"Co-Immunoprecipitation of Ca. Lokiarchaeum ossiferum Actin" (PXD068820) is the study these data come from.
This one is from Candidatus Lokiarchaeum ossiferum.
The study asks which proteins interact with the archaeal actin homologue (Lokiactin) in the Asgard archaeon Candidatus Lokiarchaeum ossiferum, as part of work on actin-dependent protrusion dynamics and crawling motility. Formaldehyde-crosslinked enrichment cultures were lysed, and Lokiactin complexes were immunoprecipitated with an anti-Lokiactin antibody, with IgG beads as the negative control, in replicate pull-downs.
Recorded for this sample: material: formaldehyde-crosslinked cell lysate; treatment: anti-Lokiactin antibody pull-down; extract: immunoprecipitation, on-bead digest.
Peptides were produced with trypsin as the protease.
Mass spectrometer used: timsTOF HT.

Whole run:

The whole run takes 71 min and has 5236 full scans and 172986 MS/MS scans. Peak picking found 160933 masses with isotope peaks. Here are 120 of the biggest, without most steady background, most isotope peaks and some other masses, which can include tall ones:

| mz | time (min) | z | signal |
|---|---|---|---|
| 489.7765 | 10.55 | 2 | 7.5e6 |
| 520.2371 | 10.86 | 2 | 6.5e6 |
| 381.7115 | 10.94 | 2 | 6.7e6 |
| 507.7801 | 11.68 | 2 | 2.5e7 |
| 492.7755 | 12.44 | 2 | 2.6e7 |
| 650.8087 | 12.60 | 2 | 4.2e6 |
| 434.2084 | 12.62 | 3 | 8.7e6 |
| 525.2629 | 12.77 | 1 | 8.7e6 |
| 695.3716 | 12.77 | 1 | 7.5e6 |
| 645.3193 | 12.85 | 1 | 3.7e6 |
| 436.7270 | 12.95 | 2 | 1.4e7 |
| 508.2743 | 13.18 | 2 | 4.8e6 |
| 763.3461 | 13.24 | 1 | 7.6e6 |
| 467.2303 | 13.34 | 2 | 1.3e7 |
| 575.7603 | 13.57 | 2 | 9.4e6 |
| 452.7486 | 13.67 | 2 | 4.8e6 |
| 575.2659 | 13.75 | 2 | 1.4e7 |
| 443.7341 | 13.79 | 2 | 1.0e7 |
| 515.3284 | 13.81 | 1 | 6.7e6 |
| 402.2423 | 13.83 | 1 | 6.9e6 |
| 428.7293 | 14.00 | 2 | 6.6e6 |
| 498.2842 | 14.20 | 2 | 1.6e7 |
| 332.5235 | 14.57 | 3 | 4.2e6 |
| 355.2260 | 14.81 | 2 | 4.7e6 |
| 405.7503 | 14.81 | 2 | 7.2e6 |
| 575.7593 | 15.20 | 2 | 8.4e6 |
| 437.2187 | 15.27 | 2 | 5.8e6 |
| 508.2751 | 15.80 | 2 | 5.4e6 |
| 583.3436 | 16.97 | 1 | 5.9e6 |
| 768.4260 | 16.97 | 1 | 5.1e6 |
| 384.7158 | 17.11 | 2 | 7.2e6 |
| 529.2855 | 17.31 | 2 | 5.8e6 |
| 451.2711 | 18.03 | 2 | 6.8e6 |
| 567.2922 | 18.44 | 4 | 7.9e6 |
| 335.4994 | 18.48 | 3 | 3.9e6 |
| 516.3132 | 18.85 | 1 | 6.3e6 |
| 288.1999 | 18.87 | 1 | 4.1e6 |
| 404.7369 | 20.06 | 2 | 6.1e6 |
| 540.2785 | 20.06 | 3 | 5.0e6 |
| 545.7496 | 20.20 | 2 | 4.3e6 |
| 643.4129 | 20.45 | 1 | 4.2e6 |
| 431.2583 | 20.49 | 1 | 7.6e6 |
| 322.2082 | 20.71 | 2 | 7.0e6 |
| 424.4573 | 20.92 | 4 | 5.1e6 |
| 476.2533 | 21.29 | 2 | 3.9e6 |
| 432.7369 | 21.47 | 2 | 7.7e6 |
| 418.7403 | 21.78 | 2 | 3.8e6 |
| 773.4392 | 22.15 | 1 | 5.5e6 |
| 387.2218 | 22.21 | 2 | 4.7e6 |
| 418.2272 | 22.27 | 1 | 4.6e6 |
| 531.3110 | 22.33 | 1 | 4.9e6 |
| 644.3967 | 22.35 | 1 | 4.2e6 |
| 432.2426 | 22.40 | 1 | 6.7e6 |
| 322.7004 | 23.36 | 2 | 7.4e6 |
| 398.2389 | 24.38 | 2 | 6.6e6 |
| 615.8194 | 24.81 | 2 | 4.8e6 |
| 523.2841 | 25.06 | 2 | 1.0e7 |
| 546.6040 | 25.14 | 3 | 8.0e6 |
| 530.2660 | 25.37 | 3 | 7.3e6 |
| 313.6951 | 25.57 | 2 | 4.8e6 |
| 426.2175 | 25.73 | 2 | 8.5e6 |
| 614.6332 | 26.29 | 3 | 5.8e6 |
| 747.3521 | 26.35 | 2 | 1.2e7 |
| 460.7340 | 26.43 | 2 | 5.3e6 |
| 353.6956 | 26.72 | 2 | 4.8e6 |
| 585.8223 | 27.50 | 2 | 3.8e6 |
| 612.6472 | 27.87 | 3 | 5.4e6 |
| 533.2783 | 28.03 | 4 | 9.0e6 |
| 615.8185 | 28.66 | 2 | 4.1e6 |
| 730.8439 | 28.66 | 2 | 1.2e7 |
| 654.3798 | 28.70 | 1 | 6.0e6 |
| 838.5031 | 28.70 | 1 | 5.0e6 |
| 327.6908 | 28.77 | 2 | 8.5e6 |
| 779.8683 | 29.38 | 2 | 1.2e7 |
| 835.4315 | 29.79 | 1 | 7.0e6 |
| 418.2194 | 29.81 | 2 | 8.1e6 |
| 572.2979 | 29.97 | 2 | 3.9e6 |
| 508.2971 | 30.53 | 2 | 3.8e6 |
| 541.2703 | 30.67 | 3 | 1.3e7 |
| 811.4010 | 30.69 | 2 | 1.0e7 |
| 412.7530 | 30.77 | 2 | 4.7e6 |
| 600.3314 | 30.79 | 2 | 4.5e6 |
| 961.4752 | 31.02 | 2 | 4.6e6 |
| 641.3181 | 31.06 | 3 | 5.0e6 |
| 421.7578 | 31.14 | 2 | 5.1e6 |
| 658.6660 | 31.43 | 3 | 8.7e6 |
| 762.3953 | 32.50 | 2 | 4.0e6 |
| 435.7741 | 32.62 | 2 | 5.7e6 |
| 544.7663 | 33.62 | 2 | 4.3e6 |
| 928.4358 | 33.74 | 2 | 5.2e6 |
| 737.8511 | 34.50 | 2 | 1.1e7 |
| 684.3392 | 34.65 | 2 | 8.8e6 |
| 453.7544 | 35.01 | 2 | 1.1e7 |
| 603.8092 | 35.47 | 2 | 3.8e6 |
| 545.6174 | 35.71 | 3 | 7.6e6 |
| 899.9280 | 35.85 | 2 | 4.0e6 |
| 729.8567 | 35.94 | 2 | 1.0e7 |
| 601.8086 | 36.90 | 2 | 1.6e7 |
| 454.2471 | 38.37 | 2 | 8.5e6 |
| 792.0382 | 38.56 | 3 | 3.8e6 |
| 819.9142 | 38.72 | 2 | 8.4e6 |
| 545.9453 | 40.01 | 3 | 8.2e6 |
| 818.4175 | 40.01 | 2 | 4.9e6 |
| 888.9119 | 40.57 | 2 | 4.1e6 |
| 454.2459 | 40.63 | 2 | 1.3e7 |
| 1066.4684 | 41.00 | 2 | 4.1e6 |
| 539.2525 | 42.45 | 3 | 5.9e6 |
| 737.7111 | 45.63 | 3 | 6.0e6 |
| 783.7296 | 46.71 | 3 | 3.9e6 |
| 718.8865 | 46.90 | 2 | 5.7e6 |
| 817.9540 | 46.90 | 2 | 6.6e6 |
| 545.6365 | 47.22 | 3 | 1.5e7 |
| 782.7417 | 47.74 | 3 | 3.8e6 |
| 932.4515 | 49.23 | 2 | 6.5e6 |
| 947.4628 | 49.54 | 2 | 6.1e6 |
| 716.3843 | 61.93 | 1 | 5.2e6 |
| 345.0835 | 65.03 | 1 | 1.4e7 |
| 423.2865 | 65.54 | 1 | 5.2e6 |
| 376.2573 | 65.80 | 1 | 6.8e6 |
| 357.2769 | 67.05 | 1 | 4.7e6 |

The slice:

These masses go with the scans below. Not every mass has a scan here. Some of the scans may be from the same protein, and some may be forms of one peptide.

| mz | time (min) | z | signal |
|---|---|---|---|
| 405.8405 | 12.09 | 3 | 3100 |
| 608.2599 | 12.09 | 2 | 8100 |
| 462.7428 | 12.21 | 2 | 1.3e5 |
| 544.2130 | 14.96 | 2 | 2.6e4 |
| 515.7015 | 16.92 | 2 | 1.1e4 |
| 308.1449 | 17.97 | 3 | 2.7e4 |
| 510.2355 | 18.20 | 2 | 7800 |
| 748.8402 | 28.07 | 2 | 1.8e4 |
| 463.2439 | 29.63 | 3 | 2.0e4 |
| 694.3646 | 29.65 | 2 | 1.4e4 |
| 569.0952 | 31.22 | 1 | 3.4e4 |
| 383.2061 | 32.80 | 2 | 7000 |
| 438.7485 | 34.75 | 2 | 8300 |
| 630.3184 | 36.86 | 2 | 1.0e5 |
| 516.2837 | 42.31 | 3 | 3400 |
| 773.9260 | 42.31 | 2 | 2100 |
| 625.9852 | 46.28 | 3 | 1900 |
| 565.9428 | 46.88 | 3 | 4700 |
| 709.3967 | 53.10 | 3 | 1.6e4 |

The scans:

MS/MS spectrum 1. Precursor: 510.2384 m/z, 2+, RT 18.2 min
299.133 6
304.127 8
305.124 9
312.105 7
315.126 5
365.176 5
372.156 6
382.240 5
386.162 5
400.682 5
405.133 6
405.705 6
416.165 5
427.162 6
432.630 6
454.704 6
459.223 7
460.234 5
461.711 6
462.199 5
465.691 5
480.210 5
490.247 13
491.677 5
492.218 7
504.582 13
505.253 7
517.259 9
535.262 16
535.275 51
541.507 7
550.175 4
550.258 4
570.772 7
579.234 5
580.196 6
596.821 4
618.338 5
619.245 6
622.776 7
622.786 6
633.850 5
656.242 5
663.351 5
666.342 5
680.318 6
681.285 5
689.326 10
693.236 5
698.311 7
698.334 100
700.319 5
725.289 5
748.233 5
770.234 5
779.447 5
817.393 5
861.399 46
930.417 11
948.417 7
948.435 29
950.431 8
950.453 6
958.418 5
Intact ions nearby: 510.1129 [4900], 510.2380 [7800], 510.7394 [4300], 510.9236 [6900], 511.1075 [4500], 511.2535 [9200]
Matched peaks:
  535.275 y5
  698.334 y6 +Y
  861.399 y7 +Y
  948.435 y8 +S
  517.259 y5-H2O
  680.318 y6-H2O
  930.417 y8-H2O
  304.127 b3-H2O
ID: ASYYETSAK, very high, 98%

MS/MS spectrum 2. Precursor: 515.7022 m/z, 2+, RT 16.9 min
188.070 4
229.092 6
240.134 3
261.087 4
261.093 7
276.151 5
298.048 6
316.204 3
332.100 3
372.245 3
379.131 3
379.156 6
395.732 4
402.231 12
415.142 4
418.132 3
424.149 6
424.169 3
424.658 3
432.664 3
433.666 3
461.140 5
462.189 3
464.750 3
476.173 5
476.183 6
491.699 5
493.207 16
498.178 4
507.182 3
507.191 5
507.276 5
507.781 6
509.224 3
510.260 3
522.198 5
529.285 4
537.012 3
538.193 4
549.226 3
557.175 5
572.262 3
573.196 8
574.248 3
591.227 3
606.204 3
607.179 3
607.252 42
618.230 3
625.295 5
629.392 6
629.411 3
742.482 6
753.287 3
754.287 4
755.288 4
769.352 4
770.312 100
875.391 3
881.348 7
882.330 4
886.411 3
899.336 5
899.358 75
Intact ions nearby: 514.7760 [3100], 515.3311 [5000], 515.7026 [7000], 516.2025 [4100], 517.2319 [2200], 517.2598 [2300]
Matched peaks:
  276.151 y2 +EK
  493.207 y4 +NC
  607.252 y5 +N
  770.312 y6 +Y
  899.358 y7 +E
  261.093 b2 +ME
  424.149 b3 +Y
  538.193 b4 +N
  476.183 y4-NH3
  753.287 y6-NH3
  881.348 y7-H2O
  882.330 y7-NH3
  507.191 p-NH3^2
  229.092 NN internal
  332.100 NNC internal
ID: MEYNNCEK, very high, 99%

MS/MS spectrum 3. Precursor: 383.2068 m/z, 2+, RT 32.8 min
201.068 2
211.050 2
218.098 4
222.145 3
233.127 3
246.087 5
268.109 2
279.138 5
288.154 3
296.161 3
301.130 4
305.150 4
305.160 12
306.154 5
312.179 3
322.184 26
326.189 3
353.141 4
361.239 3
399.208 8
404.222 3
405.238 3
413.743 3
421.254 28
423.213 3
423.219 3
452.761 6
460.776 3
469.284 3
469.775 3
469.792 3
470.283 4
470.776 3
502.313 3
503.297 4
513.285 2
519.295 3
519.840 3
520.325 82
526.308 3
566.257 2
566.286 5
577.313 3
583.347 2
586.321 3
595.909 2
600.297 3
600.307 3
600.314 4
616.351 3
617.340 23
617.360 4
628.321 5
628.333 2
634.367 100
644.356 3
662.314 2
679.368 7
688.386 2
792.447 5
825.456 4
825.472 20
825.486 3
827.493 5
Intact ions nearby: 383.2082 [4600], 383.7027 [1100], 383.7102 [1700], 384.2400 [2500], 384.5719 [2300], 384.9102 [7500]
Matched peaks: no ion series assigned
ID: no confident match

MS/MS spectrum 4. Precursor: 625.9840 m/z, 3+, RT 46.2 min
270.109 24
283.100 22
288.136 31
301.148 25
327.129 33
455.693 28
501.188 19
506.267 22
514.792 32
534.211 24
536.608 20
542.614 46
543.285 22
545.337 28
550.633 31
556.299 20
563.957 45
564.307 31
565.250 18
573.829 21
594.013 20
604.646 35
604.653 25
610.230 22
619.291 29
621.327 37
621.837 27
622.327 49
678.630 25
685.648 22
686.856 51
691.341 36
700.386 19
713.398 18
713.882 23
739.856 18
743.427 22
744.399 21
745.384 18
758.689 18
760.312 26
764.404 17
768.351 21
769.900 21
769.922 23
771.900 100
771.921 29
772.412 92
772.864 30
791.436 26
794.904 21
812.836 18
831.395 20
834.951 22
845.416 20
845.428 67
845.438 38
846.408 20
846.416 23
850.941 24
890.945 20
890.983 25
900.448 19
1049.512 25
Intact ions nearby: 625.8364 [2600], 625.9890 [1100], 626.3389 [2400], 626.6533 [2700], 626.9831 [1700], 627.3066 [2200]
Matched peaks:
  743.427 y6
  514.792 y9^2 +IGD
  622.327 y11^2 +SQ
  686.856 y12^2 +E
  771.900 y14^2 +GL
  845.428 y15^2 +M[Oxidation]
  506.267 y9-NH3^2
  604.653 p-CH4SO^3
ID: SVM[Oxidation]GLESQIGDCIVRPR, moderate, 80%

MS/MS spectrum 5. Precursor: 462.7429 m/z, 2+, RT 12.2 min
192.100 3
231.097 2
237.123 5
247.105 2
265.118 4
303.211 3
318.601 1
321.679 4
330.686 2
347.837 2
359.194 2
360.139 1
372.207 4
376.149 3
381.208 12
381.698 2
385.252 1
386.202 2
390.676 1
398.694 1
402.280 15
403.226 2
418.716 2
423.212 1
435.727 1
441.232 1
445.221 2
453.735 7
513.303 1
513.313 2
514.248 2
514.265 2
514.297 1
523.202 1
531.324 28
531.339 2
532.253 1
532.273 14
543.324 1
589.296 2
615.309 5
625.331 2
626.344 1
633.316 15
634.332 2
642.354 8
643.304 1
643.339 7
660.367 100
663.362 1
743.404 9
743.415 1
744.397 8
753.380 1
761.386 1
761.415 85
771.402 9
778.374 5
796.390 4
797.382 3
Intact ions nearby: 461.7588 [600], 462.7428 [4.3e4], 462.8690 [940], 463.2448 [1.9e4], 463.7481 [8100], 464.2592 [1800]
Matched peaks:
  303.211 y2 +RK
  402.280 y3 +V
  531.324 y4 +E
  660.367 y5 +E
  330.686 y5^2
  761.415 y6 +T
  381.208 y6^2
  265.118 b2 +YT
  523.202 b4 +EE
  778.374 b6 +VR
  385.252 y3-NH3
  513.313 y4-H2O
  514.297 y4-NH3
  642.354 y5-H2O
  643.339 y5-NH3
  321.679 y5-H2O^2
  743.404 y6-H2O
  744.397 y6-NH3
  372.207 y6-H2O^2
  247.105 b2-H2O
  376.149 b3-H2O
  237.123 a2
  453.735 p-H2O^2
  231.097 TE internal
  360.139 TEE internal
ID: YTEEVRK, very high, 99%

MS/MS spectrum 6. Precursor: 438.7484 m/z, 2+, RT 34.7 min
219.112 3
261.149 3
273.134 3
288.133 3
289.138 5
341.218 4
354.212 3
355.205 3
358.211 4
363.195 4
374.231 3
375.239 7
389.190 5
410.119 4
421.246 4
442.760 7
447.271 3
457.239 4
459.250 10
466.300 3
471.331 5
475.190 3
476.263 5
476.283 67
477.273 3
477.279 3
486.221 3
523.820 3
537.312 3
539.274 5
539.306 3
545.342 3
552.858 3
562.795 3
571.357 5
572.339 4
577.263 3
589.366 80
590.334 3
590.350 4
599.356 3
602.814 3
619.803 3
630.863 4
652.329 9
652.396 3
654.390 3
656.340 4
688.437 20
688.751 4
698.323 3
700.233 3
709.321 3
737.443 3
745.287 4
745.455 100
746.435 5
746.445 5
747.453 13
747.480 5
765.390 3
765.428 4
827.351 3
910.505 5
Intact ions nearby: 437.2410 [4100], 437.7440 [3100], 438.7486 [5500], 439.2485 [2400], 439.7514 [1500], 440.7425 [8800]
Matched peaks:
  375.239 y3 +ISR
  476.283 y4 +T
  589.366 y5 +I
  688.437 y6 +V
  745.455 y7 +G
  288.133 b3 +MGV
  358.211 y3-NH3
  459.250 y4-NH3
  571.357 y5-H2O
  572.339 y5-NH3
ID: MGVITISR, very high, 99%

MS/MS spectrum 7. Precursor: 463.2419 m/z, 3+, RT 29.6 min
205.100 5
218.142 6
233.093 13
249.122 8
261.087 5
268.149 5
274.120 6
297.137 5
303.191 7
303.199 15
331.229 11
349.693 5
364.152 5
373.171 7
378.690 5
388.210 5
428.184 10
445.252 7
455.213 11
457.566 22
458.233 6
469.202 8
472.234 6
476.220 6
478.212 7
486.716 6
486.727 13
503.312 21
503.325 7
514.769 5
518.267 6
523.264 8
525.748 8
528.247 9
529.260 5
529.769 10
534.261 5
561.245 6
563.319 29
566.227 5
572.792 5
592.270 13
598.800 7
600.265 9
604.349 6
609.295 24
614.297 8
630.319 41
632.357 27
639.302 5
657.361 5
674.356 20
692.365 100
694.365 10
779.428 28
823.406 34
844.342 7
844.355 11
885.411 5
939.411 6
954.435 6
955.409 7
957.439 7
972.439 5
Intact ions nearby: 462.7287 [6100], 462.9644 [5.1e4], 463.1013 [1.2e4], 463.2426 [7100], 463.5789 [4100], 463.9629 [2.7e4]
Matched peaks:
  303.199 y3 +VGK
  503.325 y5 +SI
  632.357 y6 +E
  779.428 y7 +F
  523.264 y9^2 +EH
  630.319 y11^2 +DV
  472.234 b4
  609.295 b5 +H
  378.690 b6^2 +F
  885.411 b7 +E
  972.439 b8 +S
  486.727 b8^2
  455.213 b4-NH3
  592.270 b5-NH3
  954.435 b8-H2O
  955.409 b8-NH3
  478.212 b8-NH3^2
  534.261 b9-H2O^2
  457.566 p-NH3^3
  694.365 p^2
ID: KDVEHFESIVGK, very high, 99%

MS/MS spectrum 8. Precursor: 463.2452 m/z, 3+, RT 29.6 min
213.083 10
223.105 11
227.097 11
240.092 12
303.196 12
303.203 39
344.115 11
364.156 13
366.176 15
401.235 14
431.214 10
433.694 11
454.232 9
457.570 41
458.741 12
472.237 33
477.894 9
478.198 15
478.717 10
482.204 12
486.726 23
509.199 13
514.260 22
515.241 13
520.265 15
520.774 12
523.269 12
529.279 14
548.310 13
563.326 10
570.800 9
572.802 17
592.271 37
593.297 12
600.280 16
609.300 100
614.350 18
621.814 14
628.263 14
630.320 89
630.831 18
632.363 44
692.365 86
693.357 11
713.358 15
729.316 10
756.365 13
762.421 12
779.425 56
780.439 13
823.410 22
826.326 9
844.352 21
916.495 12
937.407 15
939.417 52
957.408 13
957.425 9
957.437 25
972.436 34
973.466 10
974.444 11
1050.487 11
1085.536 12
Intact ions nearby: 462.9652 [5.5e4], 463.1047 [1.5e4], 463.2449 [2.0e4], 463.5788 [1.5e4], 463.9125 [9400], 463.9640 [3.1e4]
Same precursor as scan 7 and at about the same time. Shared peaks include scan 7's b5, b8, b8^2, y3, y6, y7, y9^2 and y11^2.
Matched peaks:
  303.203 y3 +VGK
  632.363 y6 +ESI
  779.425 y7 +F
  916.495 y8 +H
  458.741 y8^2
  523.269 y9^2 +E
  572.802 y10^2 +V
  630.320 y11^2 +D
  472.237 b4
  609.300 b5 +H
  756.365 b6 +F
  972.436 b8 +ES
  486.726 b8^2
  1085.536 b9 +I
  614.350 y6-H2O
  514.260 y9-H2O^2
  621.814 y11-NH3^2
  454.232 b4-H2O
  592.271 b5-NH3
  457.570 p-NH3^3
  366.176 VEH internal
ID: KDVEHFESIVGK, very high, 99%

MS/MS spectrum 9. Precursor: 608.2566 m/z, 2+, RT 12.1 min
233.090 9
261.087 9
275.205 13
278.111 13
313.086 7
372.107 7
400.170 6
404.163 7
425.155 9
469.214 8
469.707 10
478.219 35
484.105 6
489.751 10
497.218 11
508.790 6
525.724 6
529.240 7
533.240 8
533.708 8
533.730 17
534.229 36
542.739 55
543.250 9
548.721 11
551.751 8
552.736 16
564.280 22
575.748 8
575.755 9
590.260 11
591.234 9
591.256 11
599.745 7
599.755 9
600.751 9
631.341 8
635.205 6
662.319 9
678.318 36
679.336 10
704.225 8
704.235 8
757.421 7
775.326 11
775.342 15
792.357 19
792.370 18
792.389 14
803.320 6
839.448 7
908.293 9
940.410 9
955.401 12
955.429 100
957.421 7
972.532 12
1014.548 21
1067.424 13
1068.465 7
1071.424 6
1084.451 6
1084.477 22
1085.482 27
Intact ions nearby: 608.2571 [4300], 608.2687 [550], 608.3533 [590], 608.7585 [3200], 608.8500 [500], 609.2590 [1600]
Relative to scan 2, the neutral mass is about 185.11 Da heavier. Shared peaks include scan 2's b2. Shifted by that mass: scan 2's y4 to 678.318 (y5 here), y5 to 792.370 (y6 here), y6 to 955.429 (y7 here), y7 to 1084.477 (y8 here).
Matched peaks:
  275.205 y2 +KK
  564.280 y4 +C[Carbamidomethyl]E
  678.318 y5 +N
  792.370 y6 +N
  955.429 y7 +Y
  478.219 y7^2
  1084.477 y8 +E
  542.739 y8^2
  261.087 b2 +ME
  775.342 y6-NH3
  469.214 y7-H2O^2
  469.707 y7-NH3^2
  533.730 y8-H2O^2
  534.229 y8-NH3^2
  635.205 b5-NH3
  599.745 p-NH3^2
  278.111 YN internal
  1085.482 y8 M+1
ID: MEYNNC[Carbamidomethyl]EKK, very high, 99%

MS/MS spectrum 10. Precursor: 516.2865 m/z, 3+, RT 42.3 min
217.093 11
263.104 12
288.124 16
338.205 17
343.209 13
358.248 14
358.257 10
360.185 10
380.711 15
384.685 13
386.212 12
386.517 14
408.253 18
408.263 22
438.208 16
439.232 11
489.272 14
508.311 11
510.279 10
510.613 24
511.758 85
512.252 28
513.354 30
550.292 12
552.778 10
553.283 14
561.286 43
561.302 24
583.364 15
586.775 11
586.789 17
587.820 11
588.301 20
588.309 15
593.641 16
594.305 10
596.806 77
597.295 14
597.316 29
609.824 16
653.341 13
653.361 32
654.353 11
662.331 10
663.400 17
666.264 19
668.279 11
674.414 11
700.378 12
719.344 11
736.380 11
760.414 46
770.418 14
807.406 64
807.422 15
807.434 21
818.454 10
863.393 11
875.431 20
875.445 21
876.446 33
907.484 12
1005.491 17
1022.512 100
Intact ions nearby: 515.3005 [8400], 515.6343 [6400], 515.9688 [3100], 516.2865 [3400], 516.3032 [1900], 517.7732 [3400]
Matched peaks:
  513.354 y4
  760.414 y6 +C[Carbamidomethyl]S
  380.711 y6^2
  875.445 y7 +D
  1022.512 y8 +F
  511.758 y8^2
  561.286 y9^2 +V
  596.806 y10^2 +A
  653.361 y11^2 +I
  583.364 y5-NH3
  1005.491 y8-NH3
  552.778 y9-NH3^2
  588.301 y10-NH3^2
  338.205 b3-NH3
  408.263 b4-H2O
  508.311 b5-NH3
  770.418 b7-NH3
  586.789 b10-H2O^2
  510.279 p-H2O^3
  510.613 p-NH3^3
  263.104 FD internal
ID: QIIAVFDC[Carbamidomethyl]SRPIK, very high, 99%

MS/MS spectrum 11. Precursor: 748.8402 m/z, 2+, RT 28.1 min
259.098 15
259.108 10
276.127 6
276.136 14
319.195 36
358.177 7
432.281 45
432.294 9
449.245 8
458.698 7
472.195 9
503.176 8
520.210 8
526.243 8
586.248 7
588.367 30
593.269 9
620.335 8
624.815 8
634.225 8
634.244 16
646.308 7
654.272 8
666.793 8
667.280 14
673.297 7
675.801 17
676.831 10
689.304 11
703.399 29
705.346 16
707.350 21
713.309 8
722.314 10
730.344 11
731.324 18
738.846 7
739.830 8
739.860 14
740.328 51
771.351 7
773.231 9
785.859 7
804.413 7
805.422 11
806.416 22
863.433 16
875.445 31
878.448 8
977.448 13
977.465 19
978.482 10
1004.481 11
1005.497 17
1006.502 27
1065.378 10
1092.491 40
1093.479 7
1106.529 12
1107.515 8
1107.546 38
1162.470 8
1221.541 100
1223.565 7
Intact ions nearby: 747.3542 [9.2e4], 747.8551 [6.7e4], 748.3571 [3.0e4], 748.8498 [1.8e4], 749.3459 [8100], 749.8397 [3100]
Matched peaks:
  319.195 y3 +TAK
  432.281 y4 +I
  588.367 y6 +GV
  703.399 y7 +D
  863.433 y8 +C[Carbamidomethyl]
  977.465 y9 +N
  1092.491 y10 +D
  1221.541 y11 +E
  276.136 b2 +FQ
  520.210 b4 +ED
  634.244 b5 +N
  1065.378 b9
  666.793 y12-NH3^2
  259.108 b2-NH3
  503.176 b4-NH3
  739.830 p-H2O^2
  740.328 p-NH3^2
ID: FQEDNC[Carbamidomethyl]DGVITAK, very high, 99%

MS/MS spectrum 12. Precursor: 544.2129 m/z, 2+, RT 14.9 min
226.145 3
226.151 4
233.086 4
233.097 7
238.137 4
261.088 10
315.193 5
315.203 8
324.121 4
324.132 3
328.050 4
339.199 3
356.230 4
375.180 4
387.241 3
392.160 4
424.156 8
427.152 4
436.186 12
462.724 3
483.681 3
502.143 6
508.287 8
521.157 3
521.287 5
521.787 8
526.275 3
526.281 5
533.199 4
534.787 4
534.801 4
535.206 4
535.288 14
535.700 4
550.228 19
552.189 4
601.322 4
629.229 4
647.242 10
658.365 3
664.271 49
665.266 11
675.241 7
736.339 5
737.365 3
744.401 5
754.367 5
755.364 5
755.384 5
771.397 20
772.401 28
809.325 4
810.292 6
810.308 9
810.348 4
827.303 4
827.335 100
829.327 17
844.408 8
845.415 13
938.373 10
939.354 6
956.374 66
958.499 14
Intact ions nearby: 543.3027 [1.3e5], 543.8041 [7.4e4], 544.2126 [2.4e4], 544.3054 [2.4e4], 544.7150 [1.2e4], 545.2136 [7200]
Relative to scan 2, this peptide measures about 57.02 Da heavier. Recurring here: scan 2's b2 and b3. Moved by the same mass: that scan's y4 to 550.228, y5 to 664.271, y6 to 827.335, y7 to 956.374.
Matched peaks:
  436.186 y3 +C[Carbamidomethyl]EK
  550.228 y4 +N
  664.271 y5 +N
  827.335 y6 +Y
  956.374 y7 +E
  261.088 b2 +ME
  424.156 b3 +Y
  533.199 y4-NH3
  647.242 y5-NH3
  809.325 y6-H2O
  810.308 y6-NH3
  938.373 y7-H2O
  939.354 y7-NH3
  233.097 a2
  535.206 p-H2O^2
  535.700 p-NH3^2
  552.189 YNNC[Carbamidomethyl] internal
ID: MEYNNC[Carbamidomethyl]EK, very high, 99%

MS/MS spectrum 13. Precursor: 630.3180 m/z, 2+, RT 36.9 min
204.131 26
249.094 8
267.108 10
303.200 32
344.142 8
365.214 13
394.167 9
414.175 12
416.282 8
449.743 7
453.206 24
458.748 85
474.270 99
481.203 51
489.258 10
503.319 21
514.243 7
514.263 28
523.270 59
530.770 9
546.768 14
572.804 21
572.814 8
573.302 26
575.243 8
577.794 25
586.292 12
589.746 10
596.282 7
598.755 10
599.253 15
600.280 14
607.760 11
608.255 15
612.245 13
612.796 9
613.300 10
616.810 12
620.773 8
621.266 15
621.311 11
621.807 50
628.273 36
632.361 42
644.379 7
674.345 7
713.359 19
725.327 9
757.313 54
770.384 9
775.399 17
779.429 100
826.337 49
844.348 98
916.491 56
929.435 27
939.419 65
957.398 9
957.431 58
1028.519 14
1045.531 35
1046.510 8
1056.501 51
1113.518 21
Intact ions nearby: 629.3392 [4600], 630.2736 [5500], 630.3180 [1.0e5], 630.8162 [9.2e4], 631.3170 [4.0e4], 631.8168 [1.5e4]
Compared with scan 7, this peptide measures about 128.08 Da lighter. Shared peaks include scan 7's y3, y5, y6, y7 and y9^2. Shifted by that mass: that scan's b4 to 344.142 (b3 here), b5 to 481.203 (b4 here), b7 to 757.313 (b6 here), b8 to 844.348 (b7 here).
Matched peaks:
  204.131 y2 +GK
  303.200 y3 +V
  416.282 y4 +I
  503.319 y5 +S
  632.361 y6 +E
  779.429 y7 +F
  916.491 y8 +H
  458.748 y8^2
  1045.531 y9 +E
  523.270 y9^2
  572.804 y10^2 +V
  344.142 b3 +DVE
  481.203 b4 +H
  628.273 b5 +F
  757.313 b6 +E
  844.348 b7 +S
  957.431 b8 +I
  1056.501 b9 +V
  1113.518 b10 +G
  449.743 y8-H2O^2
  514.263 y9-H2O^2
  826.337 b7-H2O
  939.419 b8-H2O
  453.206 a4
  600.280 a5
  929.435 a8
  621.311 p-H2O^2
  621.807 p-NH3^2
  267.108 EH internal
  414.175 EHF internal
  573.302 y10^2 M+1
ID: DVEHFESIVGK, very high, 99%

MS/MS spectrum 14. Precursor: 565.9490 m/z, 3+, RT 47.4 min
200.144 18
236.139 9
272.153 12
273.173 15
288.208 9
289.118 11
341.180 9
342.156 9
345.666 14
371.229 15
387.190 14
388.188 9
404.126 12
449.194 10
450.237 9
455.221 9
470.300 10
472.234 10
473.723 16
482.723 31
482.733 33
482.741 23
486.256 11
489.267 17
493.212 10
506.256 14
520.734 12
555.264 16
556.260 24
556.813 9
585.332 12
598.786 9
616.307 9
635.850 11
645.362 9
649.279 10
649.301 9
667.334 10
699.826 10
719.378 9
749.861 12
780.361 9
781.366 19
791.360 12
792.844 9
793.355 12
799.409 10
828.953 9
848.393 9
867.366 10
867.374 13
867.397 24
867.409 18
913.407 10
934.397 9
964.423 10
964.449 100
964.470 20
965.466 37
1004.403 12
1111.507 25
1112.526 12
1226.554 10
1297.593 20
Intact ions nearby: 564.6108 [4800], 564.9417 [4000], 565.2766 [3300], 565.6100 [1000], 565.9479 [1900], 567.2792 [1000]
Matched peaks:
  780.361 y6
  867.397 y7 +S
  964.449 y8 +P
  482.733 y8^2
  1111.507 y9 +F
  556.260 y9^2
  1226.554 y10 +D
  1297.593 y11 +A
  649.301 y11^2
  470.300 b5
  585.332 b6 +D
  473.723 y8-H2O^2
  342.156 GHF internal
  371.229 VSIA internal
  387.190 SIAD internal
ID: VVSIADFPSEYGHFK, high, 90%

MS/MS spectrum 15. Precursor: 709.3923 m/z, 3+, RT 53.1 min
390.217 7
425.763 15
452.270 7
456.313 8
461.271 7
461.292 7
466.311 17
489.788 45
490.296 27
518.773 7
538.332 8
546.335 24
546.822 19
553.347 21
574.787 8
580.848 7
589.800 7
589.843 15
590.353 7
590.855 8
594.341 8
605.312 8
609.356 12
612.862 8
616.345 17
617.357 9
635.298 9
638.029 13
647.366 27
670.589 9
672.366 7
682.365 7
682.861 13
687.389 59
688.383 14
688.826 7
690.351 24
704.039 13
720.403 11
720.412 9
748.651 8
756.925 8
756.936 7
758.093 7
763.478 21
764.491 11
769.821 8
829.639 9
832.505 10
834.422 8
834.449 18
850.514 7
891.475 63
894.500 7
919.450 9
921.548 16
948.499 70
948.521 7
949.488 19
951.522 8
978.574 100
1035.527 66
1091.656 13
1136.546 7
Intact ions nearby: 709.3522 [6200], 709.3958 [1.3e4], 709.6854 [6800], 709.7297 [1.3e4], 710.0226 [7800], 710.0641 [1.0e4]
Matched peaks:
  456.313 y4
  616.345 y5 +C[Carbamidomethyl]
  687.389 y6 +A
  834.449 y7 +F
  891.475 y8 +G
  948.499 y9 +G
  1035.527 y10 +S
  682.365 y14^2
  466.311 b4
  553.347 b5 +S
  763.478 b7 +PL
  850.514 b8 +S
  425.763 b8^2
  921.548 b9 +A
  461.271 b9^2
  978.574 b10 +G
  489.788 b10^2
  1091.656 b11 +L
  546.335 b11^2
  589.843 b12^2 +S
  720.403 b15^2 +GGF
  832.505 b8-H2O
  452.270 b9-H2O^2
  580.848 b12-H2O^2
  609.356 b13-H2O^2
ID: RIPVSPLSAGLSGGFAC[Carbamidomethyl]PVIK, very high, 99%

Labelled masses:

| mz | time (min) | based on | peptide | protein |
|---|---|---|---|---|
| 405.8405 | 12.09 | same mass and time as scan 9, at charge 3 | MEYNNC[Carbamidomethyl]EKK | FAD-binding PCMH-type domain-containing protein (A0ABY6I174) |
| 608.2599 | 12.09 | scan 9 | MEYNNC[Carbamidomethyl]EKK | FAD-binding PCMH-type domain-containing protein (A0ABY6I174) |
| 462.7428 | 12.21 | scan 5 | YTEEVRK | FAD-binding PCMH-type domain-containing protein (A0ABY6I174) |
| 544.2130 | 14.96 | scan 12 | MEYNNC[Carbamidomethyl]EK | FAD-binding PCMH-type domain-containing protein (A0ABY6I174) |
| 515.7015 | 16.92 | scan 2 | MEYNNCEK | FAD-binding PCMH-type domain-containing protein (A0ABY6I174) |
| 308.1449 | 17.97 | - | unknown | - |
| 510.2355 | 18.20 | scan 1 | ASYYETSAK | GTP-binding protein (A0ABY6HY04) |
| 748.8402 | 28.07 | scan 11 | FQEDNC[Carbamidomethyl]DGVITAK | Bifunctional protein GlmU (A0ABY6HJY3) |
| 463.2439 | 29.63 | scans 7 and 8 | KDVEHFESIVGK | FAD-binding PCMH-type domain-containing protein (A0ABY6I174) |
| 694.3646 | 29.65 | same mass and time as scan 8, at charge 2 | KDVEHFESIVGK | FAD-binding PCMH-type domain-containing protein (A0ABY6I174) |
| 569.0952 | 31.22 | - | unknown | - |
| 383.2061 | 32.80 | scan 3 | unknown | - |
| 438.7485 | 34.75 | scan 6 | MGVITISR | G domain-containing protein (A0ABY6HW61) |
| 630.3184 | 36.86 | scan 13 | DVEHFESIVGK | FAD-binding PCMH-type domain-containing protein (A0ABY6I174) |
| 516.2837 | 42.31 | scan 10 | QIIAVFDC[Carbamidomethyl]SRPIK | G domain-containing protein (A0ABY6HW61) |
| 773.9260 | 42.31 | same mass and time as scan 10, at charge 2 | QIIAVFDC[Carbamidomethyl]SRPIK | G domain-containing protein (A0ABY6HW61) |
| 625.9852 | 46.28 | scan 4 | SVM[Oxidation]GLESQIGDCIVRPR (uncertain) | FAD-binding PCMH-type domain-containing protein (A0ABY6I174), if the peptide is right |
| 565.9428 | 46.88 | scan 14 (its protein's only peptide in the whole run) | VVSIADFPSEYGHFK | ribA (rests on one peptide) |
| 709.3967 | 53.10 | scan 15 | RIPVSPLSAGLSGGFAC[Carbamidomethyl]PVIK | FAD-binding PCMH-type domain-containing protein (A0ABY6I174) |

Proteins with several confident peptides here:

- Scans 2, 5, 7, 8, 9, 12, 13 and 15: 6 peptides of FAD-binding PCMH-type domain-containing protein (NEF87_004856, A0ABY6I174). These scans cover residues 1-20, 54-60 and 69-89 of its 495 residues. Scan 4 may belong here too.
- Scans 6 and 10: 2 peptides of G domain-containing protein (NEF87_004039, A0ABY6HW61). These scans cover residues 96-103 and 107-119 of its 204 residues.